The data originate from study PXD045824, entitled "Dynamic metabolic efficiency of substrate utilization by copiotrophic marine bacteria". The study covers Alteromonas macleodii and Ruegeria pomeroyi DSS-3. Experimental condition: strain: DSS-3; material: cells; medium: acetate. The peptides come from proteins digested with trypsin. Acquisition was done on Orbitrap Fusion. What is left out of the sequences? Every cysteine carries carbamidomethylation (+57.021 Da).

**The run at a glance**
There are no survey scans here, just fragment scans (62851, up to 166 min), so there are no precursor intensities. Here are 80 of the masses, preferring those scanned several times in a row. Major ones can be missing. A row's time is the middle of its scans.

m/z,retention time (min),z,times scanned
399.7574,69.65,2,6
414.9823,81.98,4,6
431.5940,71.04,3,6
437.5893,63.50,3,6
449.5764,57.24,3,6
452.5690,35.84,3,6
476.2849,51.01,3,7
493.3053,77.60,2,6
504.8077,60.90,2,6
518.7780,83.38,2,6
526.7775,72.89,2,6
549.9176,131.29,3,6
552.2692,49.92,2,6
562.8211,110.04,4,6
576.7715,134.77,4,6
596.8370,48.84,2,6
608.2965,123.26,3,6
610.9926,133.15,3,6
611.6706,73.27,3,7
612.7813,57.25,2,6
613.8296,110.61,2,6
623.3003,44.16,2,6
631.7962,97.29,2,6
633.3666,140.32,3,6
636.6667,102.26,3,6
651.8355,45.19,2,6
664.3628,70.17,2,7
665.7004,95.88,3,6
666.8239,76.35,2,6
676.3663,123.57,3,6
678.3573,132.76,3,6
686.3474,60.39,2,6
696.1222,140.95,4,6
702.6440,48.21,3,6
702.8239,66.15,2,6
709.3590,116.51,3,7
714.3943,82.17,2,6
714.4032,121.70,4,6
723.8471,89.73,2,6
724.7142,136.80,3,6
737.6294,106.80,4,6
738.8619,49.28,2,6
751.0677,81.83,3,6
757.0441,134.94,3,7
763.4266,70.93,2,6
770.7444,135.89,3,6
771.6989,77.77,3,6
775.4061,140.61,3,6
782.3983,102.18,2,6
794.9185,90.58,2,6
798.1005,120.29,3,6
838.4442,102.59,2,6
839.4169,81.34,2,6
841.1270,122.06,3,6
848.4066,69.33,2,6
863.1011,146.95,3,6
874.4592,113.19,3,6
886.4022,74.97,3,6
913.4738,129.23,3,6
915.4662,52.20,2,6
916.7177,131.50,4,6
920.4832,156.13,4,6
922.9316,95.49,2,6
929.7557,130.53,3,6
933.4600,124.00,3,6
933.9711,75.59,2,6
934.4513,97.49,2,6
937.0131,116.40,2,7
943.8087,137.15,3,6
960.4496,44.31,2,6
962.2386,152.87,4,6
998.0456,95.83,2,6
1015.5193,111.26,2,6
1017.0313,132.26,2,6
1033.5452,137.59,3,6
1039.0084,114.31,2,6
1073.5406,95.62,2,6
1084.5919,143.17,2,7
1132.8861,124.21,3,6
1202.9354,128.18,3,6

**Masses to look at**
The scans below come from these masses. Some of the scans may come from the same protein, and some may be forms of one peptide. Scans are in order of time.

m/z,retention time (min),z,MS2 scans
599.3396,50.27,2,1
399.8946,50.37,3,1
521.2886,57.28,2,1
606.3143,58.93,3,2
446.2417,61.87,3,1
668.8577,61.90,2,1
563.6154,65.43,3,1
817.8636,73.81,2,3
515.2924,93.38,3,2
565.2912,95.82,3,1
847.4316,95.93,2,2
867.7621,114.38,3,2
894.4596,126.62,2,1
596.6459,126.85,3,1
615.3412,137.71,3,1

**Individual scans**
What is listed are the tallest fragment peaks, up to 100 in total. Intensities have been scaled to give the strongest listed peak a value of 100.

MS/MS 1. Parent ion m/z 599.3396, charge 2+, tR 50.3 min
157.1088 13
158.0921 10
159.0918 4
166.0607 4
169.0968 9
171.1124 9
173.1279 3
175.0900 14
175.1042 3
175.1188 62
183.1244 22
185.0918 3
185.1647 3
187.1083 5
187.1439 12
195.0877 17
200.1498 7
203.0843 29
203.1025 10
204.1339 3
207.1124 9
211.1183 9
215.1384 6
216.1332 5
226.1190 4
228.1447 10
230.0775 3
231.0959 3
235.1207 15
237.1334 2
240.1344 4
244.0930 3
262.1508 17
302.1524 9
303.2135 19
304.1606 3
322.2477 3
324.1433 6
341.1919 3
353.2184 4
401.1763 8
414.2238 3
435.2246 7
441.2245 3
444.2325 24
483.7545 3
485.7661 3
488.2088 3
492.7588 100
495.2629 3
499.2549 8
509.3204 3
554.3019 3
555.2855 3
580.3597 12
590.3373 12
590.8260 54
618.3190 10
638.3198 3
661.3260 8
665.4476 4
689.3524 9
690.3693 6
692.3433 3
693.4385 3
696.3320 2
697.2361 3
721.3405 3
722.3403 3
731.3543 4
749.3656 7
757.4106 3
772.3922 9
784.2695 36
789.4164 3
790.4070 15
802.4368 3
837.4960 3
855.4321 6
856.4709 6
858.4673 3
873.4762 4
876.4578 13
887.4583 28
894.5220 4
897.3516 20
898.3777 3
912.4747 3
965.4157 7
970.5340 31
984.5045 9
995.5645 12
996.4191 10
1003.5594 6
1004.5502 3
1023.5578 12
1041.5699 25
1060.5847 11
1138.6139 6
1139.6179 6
Matched peaks: 157.1088 [y1-H2O], 158.0921 [y1-NH3], 175.1188 [y1], 200.1498 [a2], 211.1183 [b2-NH3], 228.1447 [b2], 240.1344 [int. APA], 244.0930 [int. GGE], 304.1606 [y2], 353.2184 [int. APAL], 401.1763 [y4-NH3], 485.7661 [y10 2+], 488.2088 [y5-NH3], 509.3204 [b5], 580.3597 [b6], 590.3373 [parent-H2O 2+], 590.8260 [parent-NH3 2+], 618.3190 [y6], 665.4476 [a7], 689.3524 [y7], 693.4385 [b7], 802.4368 [y8], 837.4960 [b9], 873.4762 [y9], 894.5220 [b10], 970.5340 [y10], 995.5645 [a11], 1023.5578 [b11], 1041.5699 [y11]
Proposed peptide: RAPALALSGGER (confident, 99%)
Source protein: Lipopolysaccharide export system ATP-binding protein LptB (SPO0079, Q5LWN2)
Looks chimeric with: AMVISCCDSR, 2+, precursor 599.75. Ions: 203.0843 [b2], 262.1508 [y2], 302.1524 [b3], 697.2361 [y5], 784.2695 [y6], 897.3516 [y7], 996.4191 [y8]

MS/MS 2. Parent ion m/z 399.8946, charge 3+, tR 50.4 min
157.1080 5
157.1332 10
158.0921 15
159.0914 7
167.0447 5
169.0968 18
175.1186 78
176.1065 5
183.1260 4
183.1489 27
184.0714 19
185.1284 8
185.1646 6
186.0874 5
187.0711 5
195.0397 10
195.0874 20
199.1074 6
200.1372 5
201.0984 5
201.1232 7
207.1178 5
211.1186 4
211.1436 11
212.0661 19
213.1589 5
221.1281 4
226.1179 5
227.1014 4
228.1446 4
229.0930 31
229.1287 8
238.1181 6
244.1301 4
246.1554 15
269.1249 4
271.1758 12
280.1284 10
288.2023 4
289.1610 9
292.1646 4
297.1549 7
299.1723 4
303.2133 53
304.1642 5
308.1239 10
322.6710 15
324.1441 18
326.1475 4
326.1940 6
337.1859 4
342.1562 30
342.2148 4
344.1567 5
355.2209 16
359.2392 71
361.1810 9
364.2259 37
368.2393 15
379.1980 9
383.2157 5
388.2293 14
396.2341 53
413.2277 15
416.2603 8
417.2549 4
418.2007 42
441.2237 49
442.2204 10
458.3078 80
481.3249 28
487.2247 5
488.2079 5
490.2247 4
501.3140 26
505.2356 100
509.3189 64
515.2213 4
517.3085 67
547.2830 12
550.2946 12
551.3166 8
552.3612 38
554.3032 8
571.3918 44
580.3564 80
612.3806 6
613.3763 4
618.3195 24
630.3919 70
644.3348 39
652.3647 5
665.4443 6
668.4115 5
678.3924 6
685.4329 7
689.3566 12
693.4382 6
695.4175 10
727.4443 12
The same neutral mass as scan 1, at another charge and at about the same time. The peaks in common include that scan's b2, b5, b6, b7, y1, y2, y6 and y7.
Matched peaks: 157.1080 [y1-H2O], 158.0921 [y1-NH3], 175.1186 [y1], 211.1186 [b2-NH3], 228.1446 [b2], 246.1554 [b5-H2O 2+], 304.1642 [y2], 344.1567 [y3-NH3], 361.1810 [y3], 368.2393 [a4], 396.2341 [b4], 418.2007 [y4], 481.3249 [a5], 487.2247 [y5-H2O], 488.2079 [y5-NH3], 505.2356 [y5], 509.3189 [b5], 552.3612 [a6], 580.3564 [b6], 618.3195 [y6], 665.4443 [a7], 689.3566 [y7], 693.4382 [b7]
Proposed peptide: RAPALALSGGER (confident, 99%)
Source protein: Lipopolysaccharide export system ATP-binding protein LptB (SPO0079, Q5LWN2)
Looks chimeric with: HGFVLPEDKR, 3+, precursor 399.88. Ions: 195.0874 [b2], 303.2133 [y2], 342.1562 [b3], 441.2237 [b4], 547.2830 [y4], 644.3348 [y5]

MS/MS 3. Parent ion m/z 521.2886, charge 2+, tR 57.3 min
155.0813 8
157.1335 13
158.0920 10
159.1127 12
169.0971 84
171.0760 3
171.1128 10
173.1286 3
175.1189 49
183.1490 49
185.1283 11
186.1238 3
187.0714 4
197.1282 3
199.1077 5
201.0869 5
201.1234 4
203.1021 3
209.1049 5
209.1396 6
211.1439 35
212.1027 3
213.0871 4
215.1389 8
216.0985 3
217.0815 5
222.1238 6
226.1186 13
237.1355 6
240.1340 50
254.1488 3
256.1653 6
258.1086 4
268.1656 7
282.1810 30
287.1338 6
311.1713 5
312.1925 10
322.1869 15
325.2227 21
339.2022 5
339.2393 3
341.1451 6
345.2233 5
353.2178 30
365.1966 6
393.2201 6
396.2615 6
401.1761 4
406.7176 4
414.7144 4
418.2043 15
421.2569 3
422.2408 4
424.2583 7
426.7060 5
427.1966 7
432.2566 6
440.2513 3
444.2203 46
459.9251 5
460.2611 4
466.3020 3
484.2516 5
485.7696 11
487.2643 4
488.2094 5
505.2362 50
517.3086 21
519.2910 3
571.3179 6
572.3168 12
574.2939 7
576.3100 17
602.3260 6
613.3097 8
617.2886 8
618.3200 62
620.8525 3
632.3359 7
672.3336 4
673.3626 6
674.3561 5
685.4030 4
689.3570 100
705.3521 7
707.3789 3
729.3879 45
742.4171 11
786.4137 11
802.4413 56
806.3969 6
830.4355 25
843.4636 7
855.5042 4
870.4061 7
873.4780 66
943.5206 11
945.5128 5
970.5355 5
Relative to scan 2, this peptide measures about 156.10 Da lighter. Shared peaks include that scan's y1, y4, y5, y6 and y7. Moved by the same mass: that scan's b4 to 240.1340 (b3 here), b5 to 353.2178 (b4 here), b6 to 424.2583 (b5 here).
Matched peaks: 157.1335 [int. AL-CO], 158.0920 [y1-NH3], 169.0971 [b2], 173.1286 [int. LS-CO], 175.1189 [y1], 185.1283 [int. AL], 187.0714 [int. GE], 201.1234 [int. LS], 222.1238 [b3-H2O], 240.1340 [b3], 256.1653 [int. ALA], 282.1810 [int. PAL], 287.1338 [y2-NH3], 325.2227 [a4], 353.2178 [b4], 396.2615 [a5], 401.1761 [y4-NH3], 418.2043 [y4], 424.2583 [b5], 466.3020 [int. PALAL], 485.7696 [y10 2+], 488.2094 [y5-NH3], 505.2362 [y5], 618.3200 [y6], 672.3336 [y7-NH3], 689.3570 [y7], 802.4413 [y8], 873.4780 [y9], 970.5355 [y10]
Proposed peptide: APALALSGGER (confident, 99%)
Source protein: Lipopolysaccharide export system ATP-binding protein LptB (SPO0079, Q5LWN2)
Looks chimeric with: PLTPDQITR, 2+, precursor 520.79. Ions: 211.1439 [b2], 312.1925 [b3], 517.3086 [y4], 632.3359 [y5], 729.3879 [y6], 830.4355 [y7], 943.5206 [y8]

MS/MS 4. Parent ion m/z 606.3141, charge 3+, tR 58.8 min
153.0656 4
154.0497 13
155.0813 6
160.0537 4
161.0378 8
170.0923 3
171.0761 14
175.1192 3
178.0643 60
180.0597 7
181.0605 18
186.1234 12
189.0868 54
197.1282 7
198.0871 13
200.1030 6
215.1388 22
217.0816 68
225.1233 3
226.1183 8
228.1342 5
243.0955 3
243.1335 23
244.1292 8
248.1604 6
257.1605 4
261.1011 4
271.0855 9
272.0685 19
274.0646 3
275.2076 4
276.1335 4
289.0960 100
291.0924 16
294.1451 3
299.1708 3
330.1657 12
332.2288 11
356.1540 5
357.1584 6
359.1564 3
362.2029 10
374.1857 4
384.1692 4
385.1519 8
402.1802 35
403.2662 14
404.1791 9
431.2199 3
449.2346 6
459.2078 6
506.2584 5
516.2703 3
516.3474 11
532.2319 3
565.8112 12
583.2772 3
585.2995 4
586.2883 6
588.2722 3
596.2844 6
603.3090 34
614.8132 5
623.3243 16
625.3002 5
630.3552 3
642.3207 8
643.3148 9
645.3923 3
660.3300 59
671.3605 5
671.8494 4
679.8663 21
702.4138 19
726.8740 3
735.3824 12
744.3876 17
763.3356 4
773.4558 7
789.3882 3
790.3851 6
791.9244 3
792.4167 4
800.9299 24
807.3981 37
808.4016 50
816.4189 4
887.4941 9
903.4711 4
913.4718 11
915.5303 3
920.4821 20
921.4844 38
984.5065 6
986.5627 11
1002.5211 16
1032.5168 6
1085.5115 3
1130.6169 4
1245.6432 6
Matched peaks: 189.0868 [a2], 217.0816 [b2], 257.1605 [int. AGK], 275.2076 [y2], 330.1657 [b3], 332.2288 [y3], 359.1564 [int. DKD], 403.2662 [y4], 459.2078 [b4], 516.3474 [y5], 565.8112 [y11 2+], 614.8132 [y12-NH3 2+], 623.3243 [y12 2+], 645.3923 [y6], 679.8663 [y13 2+], 702.4138 [y7], 735.3824 [y14-H2O 2+], 744.3876 [y14 2+], 773.4558 [y8], 791.9244 [y15-H2O 2+], 792.4167 [y15-NH3 2+], 800.9299 [y15 2+], 887.4941 [y9], 984.5065 [y10-H2O], 1002.5211 [y10], 1130.6169 [y11], 1245.6432 [y12]
Proposed peptide: SELEIDKDNAGELAGKK (confident, 99%)
Source protein: Taurine ABC transporter, periplasmic taurine-binding protein (tauA, Q5LVM6)
Looks chimeric with: CQLFGPGSNTK, 2+, precursor 604.79. Ions: 248.1604 [y2], 289.0960 [b2], 362.2029 [y3], 402.1802 [b3], 449.2346 [y4], 506.2584 [y5], 603.3090 [y6], 660.3300 [y7], 807.3981 [y8], 920.4821 [y9]

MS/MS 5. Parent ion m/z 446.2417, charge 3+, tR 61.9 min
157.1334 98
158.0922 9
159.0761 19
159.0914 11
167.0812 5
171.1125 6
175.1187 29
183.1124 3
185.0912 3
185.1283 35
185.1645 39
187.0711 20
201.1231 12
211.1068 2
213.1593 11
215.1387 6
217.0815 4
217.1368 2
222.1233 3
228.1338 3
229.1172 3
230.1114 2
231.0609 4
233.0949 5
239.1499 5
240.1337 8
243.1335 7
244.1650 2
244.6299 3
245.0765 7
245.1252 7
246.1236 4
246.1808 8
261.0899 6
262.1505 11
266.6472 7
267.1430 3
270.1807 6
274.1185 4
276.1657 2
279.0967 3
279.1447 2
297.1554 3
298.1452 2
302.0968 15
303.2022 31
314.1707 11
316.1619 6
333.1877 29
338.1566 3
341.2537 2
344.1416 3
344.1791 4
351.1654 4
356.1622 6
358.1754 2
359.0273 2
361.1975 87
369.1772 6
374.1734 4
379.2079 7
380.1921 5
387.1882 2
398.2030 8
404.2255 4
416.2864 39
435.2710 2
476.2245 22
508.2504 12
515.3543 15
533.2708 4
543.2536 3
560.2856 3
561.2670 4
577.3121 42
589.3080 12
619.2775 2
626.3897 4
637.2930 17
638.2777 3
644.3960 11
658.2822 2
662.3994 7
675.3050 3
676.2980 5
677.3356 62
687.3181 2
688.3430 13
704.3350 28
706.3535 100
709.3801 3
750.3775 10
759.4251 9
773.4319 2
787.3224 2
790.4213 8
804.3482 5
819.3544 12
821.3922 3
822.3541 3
Matched peaks: 239.1499 [b2-H2O], 240.1337 [b2-NH3], 246.1808 [y2], 297.1554 [b3-NH3], 303.2022 [y3], 338.1566 [b6-H2O 2+], 398.2030 [b4-NH3], 416.2864 [y4], 515.3543 [y5], 560.2856 [b5-H2O], 561.2670 [b5-NH3], 626.3897 [y6-H2O], 644.3960 [y6], 675.3050 [b6-H2O], 676.2980 [b6-NH3], 759.4251 [y7], 804.3482 [b7-H2O], 822.3541 [b7]
Proposed peptide: QKGTYDEVLGVK (probable, 90%)
Source protein: Taurine ABC transporter, periplasmic taurine-binding protein (tauA, Q5LVM6)
Looks chimeric with: AIEMLASR, 2+, precursor 445.74. Ions: 175.1187 [y1], 185.1283 [b2], 262.1505 [y2], 314.1707 [b3], 333.1877 [y3], 577.3121 [y5], 706.3535 [y6]

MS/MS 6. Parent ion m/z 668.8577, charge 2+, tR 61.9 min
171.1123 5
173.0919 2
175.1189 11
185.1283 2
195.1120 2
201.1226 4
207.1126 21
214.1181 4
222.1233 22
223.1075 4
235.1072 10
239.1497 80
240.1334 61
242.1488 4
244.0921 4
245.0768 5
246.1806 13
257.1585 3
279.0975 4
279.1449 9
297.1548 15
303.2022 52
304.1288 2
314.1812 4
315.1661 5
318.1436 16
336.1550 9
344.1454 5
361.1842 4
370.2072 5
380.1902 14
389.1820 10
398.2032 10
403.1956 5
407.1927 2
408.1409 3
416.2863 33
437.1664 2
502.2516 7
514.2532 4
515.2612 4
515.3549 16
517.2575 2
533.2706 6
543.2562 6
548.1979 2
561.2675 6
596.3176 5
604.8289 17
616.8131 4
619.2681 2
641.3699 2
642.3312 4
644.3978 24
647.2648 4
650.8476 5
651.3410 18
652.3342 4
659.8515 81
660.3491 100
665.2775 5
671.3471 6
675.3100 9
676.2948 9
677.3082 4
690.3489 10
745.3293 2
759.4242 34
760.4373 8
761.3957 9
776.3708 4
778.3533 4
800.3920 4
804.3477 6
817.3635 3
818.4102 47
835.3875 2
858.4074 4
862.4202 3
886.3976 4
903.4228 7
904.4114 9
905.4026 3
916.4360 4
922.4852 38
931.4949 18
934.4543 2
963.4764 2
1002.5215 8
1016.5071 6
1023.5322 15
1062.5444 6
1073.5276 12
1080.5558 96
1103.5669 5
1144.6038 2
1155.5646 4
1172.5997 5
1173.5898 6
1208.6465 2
Same neutral mass as scan 5, at another charge and at about the same time. The peaks in common include that scan's y2, y3, y4, y5, y6 and y7.
Matched peaks: 171.1123 [int. LG], 239.1497 [b2-H2O], 240.1334 [b2-NH3], 245.0768 [int. DE], 246.1806 [y2], 257.1585 [b2], 279.0975 [int. YD], 297.1548 [b3-NH3], 303.2022 [y3], 314.1812 [b3], 344.1454 [int. DEV], 398.2032 [b4-NH3], 408.1409 [int. YDE], 416.2863 [y4], 437.1664 [int. GTYD], 515.3549 [y5], 561.2675 [b5-NH3], 596.3176 [y11-NH3 2+], 604.8289 [y11 2+], 644.3978 [y6], 659.8515 [parent-H2O 2+], 660.3491 [parent-NH3 2+], 675.3100 [b6-H2O], 676.2948 [b6-NH3], 759.4242 [y7], 804.3477 [b7-H2O], 903.4228 [b8-H2O], 904.4114 [b8-NH3], 922.4852 [y8], 1016.5071 [b9-H2O], 1023.5322 [y9], 1062.5444 [y10-H2O], 1073.5276 [b10-H2O], 1080.5558 [y10], 1172.5997 [b11-H2O], 1208.6465 [y11]
Proposed peptide: QKGTYDEVLGVK (confident, 99%)
Source protein: Taurine ABC transporter, periplasmic taurine-binding protein (tauA, Q5LVM6)
Looks chimeric with: SFTALGATNTQAR, 2+, precursor 669.34. Ions: 175.1189 [y1], 235.1072 [b2], 336.1550 [b3], 407.1927 [b4], 690.3489 [y6], 818.4102 [y8], 931.4949 [y9]

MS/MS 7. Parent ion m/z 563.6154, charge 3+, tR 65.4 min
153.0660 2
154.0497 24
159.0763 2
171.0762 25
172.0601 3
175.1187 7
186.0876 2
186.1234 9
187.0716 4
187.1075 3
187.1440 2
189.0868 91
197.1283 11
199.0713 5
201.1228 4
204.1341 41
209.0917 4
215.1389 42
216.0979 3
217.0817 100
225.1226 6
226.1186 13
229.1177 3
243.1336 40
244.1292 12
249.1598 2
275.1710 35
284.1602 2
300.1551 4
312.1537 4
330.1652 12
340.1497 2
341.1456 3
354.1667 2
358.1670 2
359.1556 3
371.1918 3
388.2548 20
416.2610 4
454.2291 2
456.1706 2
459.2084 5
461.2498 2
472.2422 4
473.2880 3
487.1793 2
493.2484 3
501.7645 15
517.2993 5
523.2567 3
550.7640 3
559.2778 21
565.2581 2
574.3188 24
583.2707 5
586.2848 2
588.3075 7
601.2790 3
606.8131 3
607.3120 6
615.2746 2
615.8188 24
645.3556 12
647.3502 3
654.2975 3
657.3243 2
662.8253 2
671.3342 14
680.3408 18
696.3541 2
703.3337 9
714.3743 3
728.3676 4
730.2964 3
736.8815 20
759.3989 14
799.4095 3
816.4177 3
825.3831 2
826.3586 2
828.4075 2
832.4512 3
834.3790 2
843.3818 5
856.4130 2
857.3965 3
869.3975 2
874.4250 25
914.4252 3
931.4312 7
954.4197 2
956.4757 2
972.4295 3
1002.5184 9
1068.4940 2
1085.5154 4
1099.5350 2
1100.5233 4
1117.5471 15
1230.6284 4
Compared with scan 4, the neutral mass is about 128.10 Da lighter. The peaks in common include scan 4's b2, b3 and b4. Moved by the same mass: that scan's y3 to 204.1341 (y2 here), y4 to 275.1710 (y3 here), y5 to 388.2548 (y4 here), y6 to 517.2993 (y5 here), y7 to 574.3188 (y6 here).
Matched peaks: 159.0763 [int. GE-CO], 186.0876 [int. NA], 186.1234 [y2-H2O], 187.0716 [int. GE], 187.1075 [y2-NH3], 189.0868 [a2], 199.0713 [b2-H2O], 201.1228 [int. ID-CO], 204.1341 [y2], 215.1389 [int. EL-CO], 217.0817 [b2], 225.1226 [int. EL-H2O], 229.1177 [int. ID], 243.1336 [int. EL], 244.1292 [int. DK], 275.1710 [y3], 300.1551 [int. GEL], 312.1537 [b3-H2O], 330.1652 [b3], 359.1556 [int. DKD], 371.1918 [int. AGEL], 388.2548 [y4], 459.2084 [b4], 472.2422 [int. IDKD], 493.2484 [y10-NH3 2+], 501.7645 [y10 2+], 517.2993 [y5], 550.7640 [y11-NH3 2+], 559.2778 [y11 2+], 574.3188 [y6], 606.8131 [y12-H2O 2+], 607.3120 [y12-NH3 2+], 615.8188 [y12 2+], 645.3556 [y7], 671.3342 [y13-H2O 2+], 680.3408 [y13 2+], 728.3676 [y14-NH3 2+], 736.8815 [y14 2+], 759.3989 [y8], 856.4130 [y9-H2O], 857.3965 [y9-NH3], 874.4250 [y9], 1002.5184 [y10], 1099.5350 [y11-H2O], 1100.5233 [y11-NH3], 1117.5471 [y11], 1230.6284 [y12]
Proposed peptide: SELEIDKDNAGELAGK (confident, 99%)
Source protein: Taurine ABC transporter, periplasmic taurine-binding protein (tauA, Q5LVM6)
Looks chimeric with: VSHGAAMSQLDGDLQR, 3+, precursor 562.27. Ions: 175.1187 [y1], 416.2610 [y3], 588.3075 [y5], 654.2975 [b7], 703.3337 [y6], 816.4177 [y7], 869.3975 [b9]

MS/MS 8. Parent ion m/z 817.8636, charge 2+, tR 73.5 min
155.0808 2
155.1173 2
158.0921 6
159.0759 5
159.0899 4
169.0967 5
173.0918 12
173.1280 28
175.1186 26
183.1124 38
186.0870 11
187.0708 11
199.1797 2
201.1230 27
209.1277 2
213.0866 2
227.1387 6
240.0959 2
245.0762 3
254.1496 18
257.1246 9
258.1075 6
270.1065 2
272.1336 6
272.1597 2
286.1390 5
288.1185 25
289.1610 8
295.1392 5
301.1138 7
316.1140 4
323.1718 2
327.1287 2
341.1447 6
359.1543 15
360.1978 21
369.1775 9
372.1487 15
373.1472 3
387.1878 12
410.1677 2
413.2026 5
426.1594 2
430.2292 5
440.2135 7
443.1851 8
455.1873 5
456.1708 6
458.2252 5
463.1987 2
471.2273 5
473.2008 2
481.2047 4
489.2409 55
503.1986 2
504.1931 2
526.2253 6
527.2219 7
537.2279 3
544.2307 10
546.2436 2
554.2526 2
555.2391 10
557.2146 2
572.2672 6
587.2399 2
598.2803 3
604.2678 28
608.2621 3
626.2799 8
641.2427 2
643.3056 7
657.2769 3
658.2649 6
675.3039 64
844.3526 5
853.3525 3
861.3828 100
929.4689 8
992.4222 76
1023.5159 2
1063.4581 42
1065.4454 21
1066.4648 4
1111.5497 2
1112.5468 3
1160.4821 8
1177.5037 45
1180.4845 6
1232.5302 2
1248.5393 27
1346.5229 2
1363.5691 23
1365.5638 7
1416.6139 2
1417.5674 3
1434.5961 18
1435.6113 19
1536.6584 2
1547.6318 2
Matched peaks: 155.0808 [int. TA-H2O], 158.0921 [y1-NH3], 159.0759 [int. AD-CO], 159.0899 [Imm-W], 173.0918 [int. TA], 173.1280 [a2], 175.1186 [y1], 183.1124 [b2-H2O], 186.0870 [int. AN], 187.0708 [int. AD], 201.1230 [b2], 245.0762 [int. DE], 254.1496 [b3-H2O], 257.1246 [int. ANA], 258.1075 [int. ADA], 270.1065 [int. TAD-H2O], 272.1336 [y2-NH3], 272.1597 [b3], 288.1185 [int. TAD], 289.1610 [y2], 301.1138 [int. DAN], 316.1140 [int. ADE], 359.1543 [int. TADA], 360.1978 [y3], 369.1775 [b4-H2O], 372.1487 [int. ADAN], 373.1472 [int. WAD], 387.1878 [b4], 430.2292 [a5], 440.2135 [b5-H2O], 458.2252 [b5], 471.2273 [y4-H2O], 489.2409 [y4], 504.1931 [int. MWAD], 554.2526 [b6-H2O], 555.2391 [b6-NH3], 572.2672 [b6], 587.2399 [y5-NH3], 604.2678 [y5], 626.2799 [b7-NH3], 643.3056 [b7], 675.3039 [y6], 844.3526 [y7-NH3], 861.3828 [y7], 992.4222 [y8], 1063.4581 [y9], 1160.4821 [y10-NH3], 1177.5037 [y10], 1248.5393 [y11], 1363.5691 [y12], 1417.5674 [y13-NH3], 1434.5961 [y13], 1435.6113 [y13 isotope]
Proposed peptide: VTADANAMWADEANR (confident, 99%)
Source protein: Taurine ABC transporter, periplasmic taurine-binding protein (tauA, Q5LVM6)

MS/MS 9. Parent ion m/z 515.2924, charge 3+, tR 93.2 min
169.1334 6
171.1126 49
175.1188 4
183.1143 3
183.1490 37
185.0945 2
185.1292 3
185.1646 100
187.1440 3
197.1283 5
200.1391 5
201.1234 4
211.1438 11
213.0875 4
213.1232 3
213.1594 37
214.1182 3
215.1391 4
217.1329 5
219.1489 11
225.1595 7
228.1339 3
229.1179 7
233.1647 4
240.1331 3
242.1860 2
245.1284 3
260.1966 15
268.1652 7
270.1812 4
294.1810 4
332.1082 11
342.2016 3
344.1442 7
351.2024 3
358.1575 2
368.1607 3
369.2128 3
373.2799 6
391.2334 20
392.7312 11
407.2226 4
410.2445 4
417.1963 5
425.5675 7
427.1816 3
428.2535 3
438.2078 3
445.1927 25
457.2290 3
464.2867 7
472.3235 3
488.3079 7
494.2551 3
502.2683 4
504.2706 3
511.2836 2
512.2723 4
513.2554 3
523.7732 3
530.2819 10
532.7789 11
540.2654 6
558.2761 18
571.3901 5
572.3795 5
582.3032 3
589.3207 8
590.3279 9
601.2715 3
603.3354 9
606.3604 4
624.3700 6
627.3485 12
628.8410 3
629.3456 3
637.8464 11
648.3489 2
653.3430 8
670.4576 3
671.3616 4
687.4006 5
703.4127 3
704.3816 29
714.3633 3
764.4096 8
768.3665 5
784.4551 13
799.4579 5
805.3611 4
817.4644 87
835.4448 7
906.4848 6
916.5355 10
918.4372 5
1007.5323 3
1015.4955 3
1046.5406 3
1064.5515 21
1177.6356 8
Matched peaks: 171.1126 [b2], 242.1860 [a3], 260.1966 [y2], 268.1652 [int. AVP], 270.1812 [b3], 368.1607 [int. YGF], 369.2128 [int. PLGT], 425.5675 [y12 3+], 464.2867 [y4], 504.2706 [y9 2+], 511.2836 [int. PLGTAA], 523.7732 [y10-H2O 2+], 532.7789 [y10 2+], 589.3207 [y11 2+], 627.3485 [y5], 628.8410 [y12-H2O 2+], 629.3456 [y12-H2O 2+ isotope], 637.8464 [y12 2+], 764.4096 [y6], 835.4448 [y7], 906.4848 [y8], 1007.5323 [y9], 1046.5406 [y10-H2O], 1064.5515 [y10], 1177.6356 [y11]
Proposed peptide: VAVPLGTAAHYGFLK (confident, 99%)
Source protein: Taurine ABC transporter, periplasmic taurine-binding protein (tauA, Q5LVM6)
Looks chimeric with: EKGLPVVNIAQPFK, 3+, precursor 513.97. Ions: 294.1810 [y2], 391.2334 [y3], 428.2535 [b4], 590.3279 [y5], 624.3700 [b6], 703.4127 [y6]

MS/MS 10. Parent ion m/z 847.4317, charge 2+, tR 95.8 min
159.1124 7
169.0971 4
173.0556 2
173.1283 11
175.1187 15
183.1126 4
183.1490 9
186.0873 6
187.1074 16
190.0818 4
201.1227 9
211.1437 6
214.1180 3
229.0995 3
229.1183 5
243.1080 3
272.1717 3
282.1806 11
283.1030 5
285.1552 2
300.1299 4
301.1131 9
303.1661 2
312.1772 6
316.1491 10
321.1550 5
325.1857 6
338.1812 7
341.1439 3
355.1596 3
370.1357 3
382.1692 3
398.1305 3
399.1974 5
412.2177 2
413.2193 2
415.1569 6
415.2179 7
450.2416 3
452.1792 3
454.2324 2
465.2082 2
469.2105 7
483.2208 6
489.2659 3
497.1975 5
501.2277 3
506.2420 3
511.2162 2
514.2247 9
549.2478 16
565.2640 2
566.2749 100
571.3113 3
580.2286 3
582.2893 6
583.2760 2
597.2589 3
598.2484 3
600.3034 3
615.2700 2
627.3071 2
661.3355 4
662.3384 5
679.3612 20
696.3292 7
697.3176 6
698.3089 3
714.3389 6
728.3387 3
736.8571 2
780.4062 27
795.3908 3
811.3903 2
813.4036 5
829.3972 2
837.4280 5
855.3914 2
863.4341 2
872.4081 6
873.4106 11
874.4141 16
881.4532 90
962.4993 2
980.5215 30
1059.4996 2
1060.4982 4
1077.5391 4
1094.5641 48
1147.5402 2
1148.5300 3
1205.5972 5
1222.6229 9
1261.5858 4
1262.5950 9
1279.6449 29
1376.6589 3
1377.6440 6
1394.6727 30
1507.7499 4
Matched peaks: 159.1124 [a2], 169.0971 [b2-H2O], 173.0556 [int. DG], 173.1283 [int. SI-CO], 175.1187 [y1], 183.1126 [int. SI-H2O], 183.1490 [int. LP-CO], 186.0873 [int. GQ], 187.1074 [b2], 201.1227 [int. SI], 211.1437 [int. LP], 214.1180 [int. NV], 229.0995 [int. PM], 229.1183 [int. ID], 243.1080 [int. QN], 282.1806 [b3-H2O], 300.1299 [int. GQN], 301.1131 [int. DGQ], 316.1491 [int. SID], 321.1550 [y2-NH3], 338.1812 [y2], 399.1974 [int. GQNV], 415.1569 [int. DGQN], 415.2179 [b4], 454.2324 [b5-H2O], 549.2478 [y4-NH3], 566.2749 [y4], 582.2893 [b6-H2O], 583.2760 [b6-NH3], 600.3034 [b6], 662.3384 [y5-NH3], 679.3612 [y5], 696.3292 [b7-H2O], 697.3176 [b7-NH3], 714.3389 [b7], 780.4062 [y6], 795.3908 [b8-H2O], 813.4036 [b8], 881.4532 [y7], 980.5215 [y8], 1077.5391 [y9-NH3], 1094.5641 [y9], 1205.5972 [y10-NH3], 1222.6229 [y10], 1279.6449 [y11], 1376.6589 [y12-H2O], 1377.6440 [y12-NH3], 1394.6727 [y12], 1507.7499 [y13]
Proposed peptide: VSIDGQNVTTLPMYR (confident, 99%)
Source protein: Lipopolysaccharide export system ATP-binding protein LptB (SPO0079, Q5LWN2)

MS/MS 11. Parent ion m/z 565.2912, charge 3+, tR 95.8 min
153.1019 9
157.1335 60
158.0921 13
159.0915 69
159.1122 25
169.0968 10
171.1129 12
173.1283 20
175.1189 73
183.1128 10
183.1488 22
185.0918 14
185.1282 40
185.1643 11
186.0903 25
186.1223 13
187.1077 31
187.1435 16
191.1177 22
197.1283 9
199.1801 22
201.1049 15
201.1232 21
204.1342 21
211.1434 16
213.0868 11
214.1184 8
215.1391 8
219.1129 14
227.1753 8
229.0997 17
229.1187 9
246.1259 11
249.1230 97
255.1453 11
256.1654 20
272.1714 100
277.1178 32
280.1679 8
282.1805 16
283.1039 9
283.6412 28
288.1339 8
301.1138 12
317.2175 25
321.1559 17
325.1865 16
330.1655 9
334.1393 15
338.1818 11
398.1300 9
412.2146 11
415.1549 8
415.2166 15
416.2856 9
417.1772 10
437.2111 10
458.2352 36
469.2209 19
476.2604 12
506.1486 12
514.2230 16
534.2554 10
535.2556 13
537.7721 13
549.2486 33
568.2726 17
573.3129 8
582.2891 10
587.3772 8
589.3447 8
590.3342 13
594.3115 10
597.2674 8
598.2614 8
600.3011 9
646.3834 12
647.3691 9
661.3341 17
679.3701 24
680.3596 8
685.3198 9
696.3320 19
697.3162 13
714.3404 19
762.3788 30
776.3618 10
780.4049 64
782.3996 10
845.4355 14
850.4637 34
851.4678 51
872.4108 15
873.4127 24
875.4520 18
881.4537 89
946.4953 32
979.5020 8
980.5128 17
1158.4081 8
The same neutral mass as scan 10, at another charge and at about the same time. Shared peaks include scan 10's b4, b6, b7, y1, y2, y6, y7 and y8.
Matched peaks: 158.0921 [y1-NH3], 159.1122 [a2], 169.0968 [b2-H2O], 175.1189 [y1], 187.1077 [b2], 282.1805 [b3-H2O], 283.6412 [y4 2+], 301.1138 [int. DGQ], 321.1559 [y2-NH3], 338.1818 [y2], 415.1549 [int. DGQN], 415.2166 [b4], 469.2209 [y3], 549.2486 [y4-NH3], 582.2891 [b6-H2O], 600.3011 [b6], 696.3320 [b7-H2O], 697.3162 [b7-NH3], 714.3404 [b7], 780.4049 [y6], 881.4537 [y7], 980.5128 [y8]
Proposed peptide: VSIDGQNVTTLPMYR (confident, 99%)
Source protein: Lipopolysaccharide export system ATP-binding protein LptB (SPO0079, Q5LWN2)

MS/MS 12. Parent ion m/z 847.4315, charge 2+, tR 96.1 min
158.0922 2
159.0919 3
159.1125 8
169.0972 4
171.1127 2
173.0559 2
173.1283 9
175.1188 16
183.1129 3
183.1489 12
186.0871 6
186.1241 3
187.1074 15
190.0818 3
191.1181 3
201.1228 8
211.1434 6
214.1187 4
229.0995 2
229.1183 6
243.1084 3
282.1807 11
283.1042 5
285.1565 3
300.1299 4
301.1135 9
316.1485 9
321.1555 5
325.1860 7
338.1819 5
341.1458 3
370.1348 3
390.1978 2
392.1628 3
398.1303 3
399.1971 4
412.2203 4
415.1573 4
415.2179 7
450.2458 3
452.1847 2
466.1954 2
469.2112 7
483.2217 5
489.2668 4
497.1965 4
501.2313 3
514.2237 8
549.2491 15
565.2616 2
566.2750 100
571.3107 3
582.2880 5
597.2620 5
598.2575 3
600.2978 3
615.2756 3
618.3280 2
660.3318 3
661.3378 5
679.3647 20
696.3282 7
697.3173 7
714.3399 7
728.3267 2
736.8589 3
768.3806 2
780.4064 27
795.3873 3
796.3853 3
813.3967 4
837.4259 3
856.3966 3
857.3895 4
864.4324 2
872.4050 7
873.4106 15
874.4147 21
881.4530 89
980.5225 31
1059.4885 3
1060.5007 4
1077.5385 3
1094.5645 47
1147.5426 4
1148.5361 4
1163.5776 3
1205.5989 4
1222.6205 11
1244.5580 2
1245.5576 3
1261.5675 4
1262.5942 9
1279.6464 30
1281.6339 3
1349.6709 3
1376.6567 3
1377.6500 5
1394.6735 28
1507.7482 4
The same precursor as scan 10 and at about the same time. Recurring here: that scan's y6, y7, y8, y9, y10, y11, y12 and y13.
Matched peaks: 158.0922 [y1-NH3], 159.1125 [a2], 169.0972 [b2-H2O], 173.0559 [int. DG], 173.1283 [int. SI-CO], 175.1188 [y1], 183.1129 [int. SI-H2O], 183.1489 [int. LP-CO], 186.0871 [int. GQ], 186.1241 [int. NV-CO], 187.1074 [b2], 201.1228 [int. SI], 211.1434 [int. LP], 214.1187 [int. NV], 229.0995 [int. PM], 229.1183 [int. ID], 243.1084 [int. QN], 282.1807 [b3-H2O], 300.1299 [int. GQN], 301.1135 [int. DGQ], 316.1485 [int. SID], 321.1555 [y2-NH3], 338.1819 [y2], 392.1628 [int. PMY], 399.1971 [int. GQNV], 415.1573 [int. DGQN], 415.2179 [b4], 549.2491 [y4-NH3], 566.2750 [y4], 582.2880 [b6-H2O], 600.2978 [b6], 679.3647 [y5], 696.3282 [b7-H2O], 697.3173 [b7-NH3], 714.3399 [b7], 780.4064 [y6], 796.3853 [b8-NH3], 864.4324 [y7-NH3], 881.4530 [y7], 980.5225 [y8], 1077.5385 [y9-NH3], 1094.5645 [y9], 1205.5989 [y10-NH3], 1222.6205 [y10], 1279.6464 [y11], 1376.6567 [y12-H2O], 1377.6500 [y12-NH3], 1394.6735 [y12], 1507.7482 [y13]
Proposed peptide: VSIDGQNVTTLPMYR (confident, 99%)
Source protein: Lipopolysaccharide export system ATP-binding protein LptB (SPO0079, Q5LWN2)

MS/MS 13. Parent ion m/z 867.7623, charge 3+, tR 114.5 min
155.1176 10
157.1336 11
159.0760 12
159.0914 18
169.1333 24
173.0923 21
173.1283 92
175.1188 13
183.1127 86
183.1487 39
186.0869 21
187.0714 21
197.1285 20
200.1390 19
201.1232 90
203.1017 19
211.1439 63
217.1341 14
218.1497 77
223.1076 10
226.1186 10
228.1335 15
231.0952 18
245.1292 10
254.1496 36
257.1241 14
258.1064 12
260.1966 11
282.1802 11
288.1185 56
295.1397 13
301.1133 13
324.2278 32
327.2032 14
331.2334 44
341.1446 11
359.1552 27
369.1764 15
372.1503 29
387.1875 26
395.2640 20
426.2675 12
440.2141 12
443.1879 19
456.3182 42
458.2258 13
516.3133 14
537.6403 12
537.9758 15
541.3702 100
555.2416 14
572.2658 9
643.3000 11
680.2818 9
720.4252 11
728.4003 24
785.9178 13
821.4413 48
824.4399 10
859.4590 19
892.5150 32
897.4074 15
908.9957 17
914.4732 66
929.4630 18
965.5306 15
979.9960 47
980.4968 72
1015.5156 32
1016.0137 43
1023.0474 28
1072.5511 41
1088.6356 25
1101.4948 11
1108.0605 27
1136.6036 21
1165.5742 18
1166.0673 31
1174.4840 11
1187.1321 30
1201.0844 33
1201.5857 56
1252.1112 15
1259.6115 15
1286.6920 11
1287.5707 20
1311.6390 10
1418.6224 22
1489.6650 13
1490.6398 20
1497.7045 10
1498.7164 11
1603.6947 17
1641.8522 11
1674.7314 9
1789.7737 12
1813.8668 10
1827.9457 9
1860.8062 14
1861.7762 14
Compared with scan 8, this peptide measures about 966.55 Da heavier. Recurring here: scan 8's b2, b4, b5, b6 and b7. Shifted by that mass: that scan's y6 to 1641.8522 (y15 here), y7 to 1827.9457 (y16 here).
Matched peaks: 159.0760 [int. AD-CO], 159.0914 [Imm-W], 173.0923 [int. TA], 173.1283 [a2], 183.1127 [b2-H2O], 183.1487 [int. LP-CO], 186.0869 [int. AN], 187.0714 [int. AD], 200.1390 [y2-H2O], 201.1232 [b2], 211.1439 [int. LP], 218.1497 [y2], 254.1496 [b3-H2O], 257.1241 [int. ANA], 258.1064 [int. ADA], 288.1185 [int. TAD], 301.1133 [int. DAN], 324.2278 [int. LPL], 331.2334 [y3], 359.1552 [int. TADA], 369.1764 [b4-H2O], 372.1503 [int. ADAN], 387.1875 [b4], 395.2640 [int. PLIA], 440.2141 [b5-H2O], 458.2258 [b5], 541.3702 [y5], 555.2416 [b6-NH3], 572.2658 [b6], 643.3000 [b7], 728.4003 [y13 2+], 785.9178 [y14 2+], 821.4413 [y15 2+], 914.4732 [y16 2+], 979.9960 [y17 2+], 980.4968 [y17 2+ isotope], 1015.5156 [y18 2+], 1016.0137 [y18 2+ isotope], 1108.0605 [y20 2+], 1165.5742 [y21 2+], 1166.0673 [y21 2+ isotope], 1201.0844 [y22 2+], 1201.5857 [y22 2+ isotope], 1641.8522 [y15], 1827.9457 [y16]
Proposed peptide: VTADANAMWADEANRAEMLPLIAK (confident, 99%)
Source protein: Taurine ABC transporter, periplasmic taurine-binding protein (tauA, Q5LVM6)

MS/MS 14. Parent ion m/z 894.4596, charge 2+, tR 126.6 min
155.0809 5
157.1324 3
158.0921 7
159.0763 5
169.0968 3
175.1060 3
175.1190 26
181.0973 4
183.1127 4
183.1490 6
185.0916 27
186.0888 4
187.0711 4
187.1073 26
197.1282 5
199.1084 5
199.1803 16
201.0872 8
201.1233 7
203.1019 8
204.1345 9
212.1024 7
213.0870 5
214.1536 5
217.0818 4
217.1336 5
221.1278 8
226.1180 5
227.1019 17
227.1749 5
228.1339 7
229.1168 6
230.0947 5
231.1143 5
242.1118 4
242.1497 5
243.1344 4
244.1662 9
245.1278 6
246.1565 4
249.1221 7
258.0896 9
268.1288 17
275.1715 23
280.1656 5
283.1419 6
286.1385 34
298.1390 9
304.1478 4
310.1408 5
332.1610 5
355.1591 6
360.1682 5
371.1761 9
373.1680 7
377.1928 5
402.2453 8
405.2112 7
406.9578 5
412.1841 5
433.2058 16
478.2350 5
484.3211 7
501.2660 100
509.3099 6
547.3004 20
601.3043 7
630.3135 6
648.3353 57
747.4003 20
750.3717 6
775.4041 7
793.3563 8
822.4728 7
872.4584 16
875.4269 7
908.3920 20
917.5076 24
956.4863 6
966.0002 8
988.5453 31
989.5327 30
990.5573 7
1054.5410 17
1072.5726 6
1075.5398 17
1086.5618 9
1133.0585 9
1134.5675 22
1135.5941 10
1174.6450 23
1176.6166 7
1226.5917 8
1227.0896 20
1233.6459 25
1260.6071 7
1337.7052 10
Matched peaks: 175.1060 [a2], 185.0916 [b2-H2O], 187.1073 [y2-NH3], 203.1019 [b2], 204.1345 [y2], 228.1339 [int. VAG], 242.1497 [int. AGL], 275.1715 [y3], 286.1385 [b3-H2O], 298.1390 [int. PEA], 304.1478 [b3], 355.1591 [int. PEAG], 412.1841 [int. TFY], 433.2058 [b4-H2O], 501.2660 [y5], 648.3353 [y6], 747.4003 [y7], 917.5076 [y9], 988.5453 [y10], 1174.6450 [y12], 1337.7052 [y13]
Proposed peptide: TTTFYSVAGLVFPEAGK (confident, 99%)
Source protein: Lipopolysaccharide export system ATP-binding protein LptB (SPO0079, Q5LWN2)

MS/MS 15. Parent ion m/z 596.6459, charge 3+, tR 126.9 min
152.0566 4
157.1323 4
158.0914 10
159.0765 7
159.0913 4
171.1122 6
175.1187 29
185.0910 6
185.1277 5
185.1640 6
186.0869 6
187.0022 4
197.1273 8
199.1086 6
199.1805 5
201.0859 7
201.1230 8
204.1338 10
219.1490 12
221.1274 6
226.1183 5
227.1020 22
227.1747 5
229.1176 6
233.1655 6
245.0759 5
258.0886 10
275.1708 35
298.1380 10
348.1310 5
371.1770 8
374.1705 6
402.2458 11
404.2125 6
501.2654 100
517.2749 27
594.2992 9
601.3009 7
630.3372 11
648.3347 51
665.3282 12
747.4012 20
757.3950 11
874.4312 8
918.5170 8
Same neutral mass as scan 14, in a different charge state and at about the same time. The peaks in common include scan 14's y2, y3, y5, y6 and y7.
Matched peaks: 171.1122 [int. VA], 185.0910 [b2-H2O], 199.1086 [int. PE-CO], 201.0859 [int. EA], 204.1338 [y2], 227.1020 [int. PE], 275.1708 [y3], 298.1380 [int. PEA], 374.1705 [int. FPE], 404.2125 [y4], 501.2654 [y5], 648.3347 [y6], 747.4012 [y7]
Proposed peptide: TTTFYSVAGLVFPEAGK (probable, 90%)
Source protein: Lipopolysaccharide export system ATP-binding protein LptB (SPO0079, Q5LWN2)

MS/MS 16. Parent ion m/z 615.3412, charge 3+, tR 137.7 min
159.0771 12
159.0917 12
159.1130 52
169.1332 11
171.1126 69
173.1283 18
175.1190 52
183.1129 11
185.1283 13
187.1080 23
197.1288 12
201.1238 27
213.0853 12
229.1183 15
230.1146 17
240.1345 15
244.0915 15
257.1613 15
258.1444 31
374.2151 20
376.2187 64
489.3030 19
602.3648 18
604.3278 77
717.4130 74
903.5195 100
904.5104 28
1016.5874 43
Matched peaks: 159.1130 [int. SV-CO], 171.1126 [b2], 173.1283 [int. LS-CO], 183.1129 [int. LS-H2O], 187.1080 [int. SV], 201.1238 [int. LS], 229.1183 [int. VE], 230.1146 [int. TQ], 240.1345 [b3-H2O], 257.1613 [y2-H2O], 258.1444 [b3], 376.2187 [y3], 489.3030 [y4], 604.3278 [y5], 717.4130 [y6], 903.5195 [y8]
Proposed peptide: GLSVEDNILSVLDITQK (probable, 90%)
Source protein: Lipopolysaccharide export system ATP-binding protein LptB (SPO0079, Q5LWN2)

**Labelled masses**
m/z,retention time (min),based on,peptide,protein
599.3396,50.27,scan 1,RAPALALSGGER,Lipopolysaccharide export system ATP-binding protein LptB (Q5LWN2)
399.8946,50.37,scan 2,RAPALALSGGER,Lipopolysaccharide export system ATP-binding protein LptB (Q5LWN2)
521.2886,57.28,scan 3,APALALSGGER,Lipopolysaccharide export system ATP-binding protein LptB (Q5LWN2)
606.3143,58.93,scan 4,SELEIDKDNAGELAGKK,tauA
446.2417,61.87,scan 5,QKGTYDEVLGVK,tauA
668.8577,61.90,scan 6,QKGTYDEVLGVK,tauA
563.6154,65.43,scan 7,SELEIDKDNAGELAGK,tauA
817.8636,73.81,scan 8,VTADANAMWADEANR,tauA
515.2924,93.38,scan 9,VAVPLGTAAHYGFLK,tauA
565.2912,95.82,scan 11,VSIDGQNVTTLPMYR,Lipopolysaccharide export system ATP-binding protein LptB (Q5LWN2)
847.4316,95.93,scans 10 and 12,VSIDGQNVTTLPMYR,Lipopolysaccharide export system ATP-binding protein LptB (Q5LWN2)
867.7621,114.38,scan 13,VTADANAMWADEANRAEMLPLIAK,tauA
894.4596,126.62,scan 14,TTTFYSVAGLVFPEAGK,Lipopolysaccharide export system ATP-binding protein LptB (Q5LWN2)
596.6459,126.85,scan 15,TTTFYSVAGLVFPEAGK,Lipopolysaccharide export system ATP-binding protein LptB (Q5LWN2)
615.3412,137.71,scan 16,GLSVEDNILSVLDITQK,Lipopolysaccharide export system ATP-binding protein LptB (Q5LWN2)

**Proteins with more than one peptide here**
- Scans 1, 2, 3, 10, 11, 12, 14, 15 and 16: 5 peptides of Lipopolysaccharide export system ATP-binding protein LptB (SPO0079, Q5LWN2). These scans cover residues 54-85, 103-119 and 142-153 of its 252 residues.
- Scans 4, 5, 6, 7, 8, 9 and 13: 6 peptides of Taurine ABC transporter, periplasmic taurine-binding protein (tauA, Q5LVM6). These scans cover residues 49-60, 121-152 and 240-263 of its 336 residues.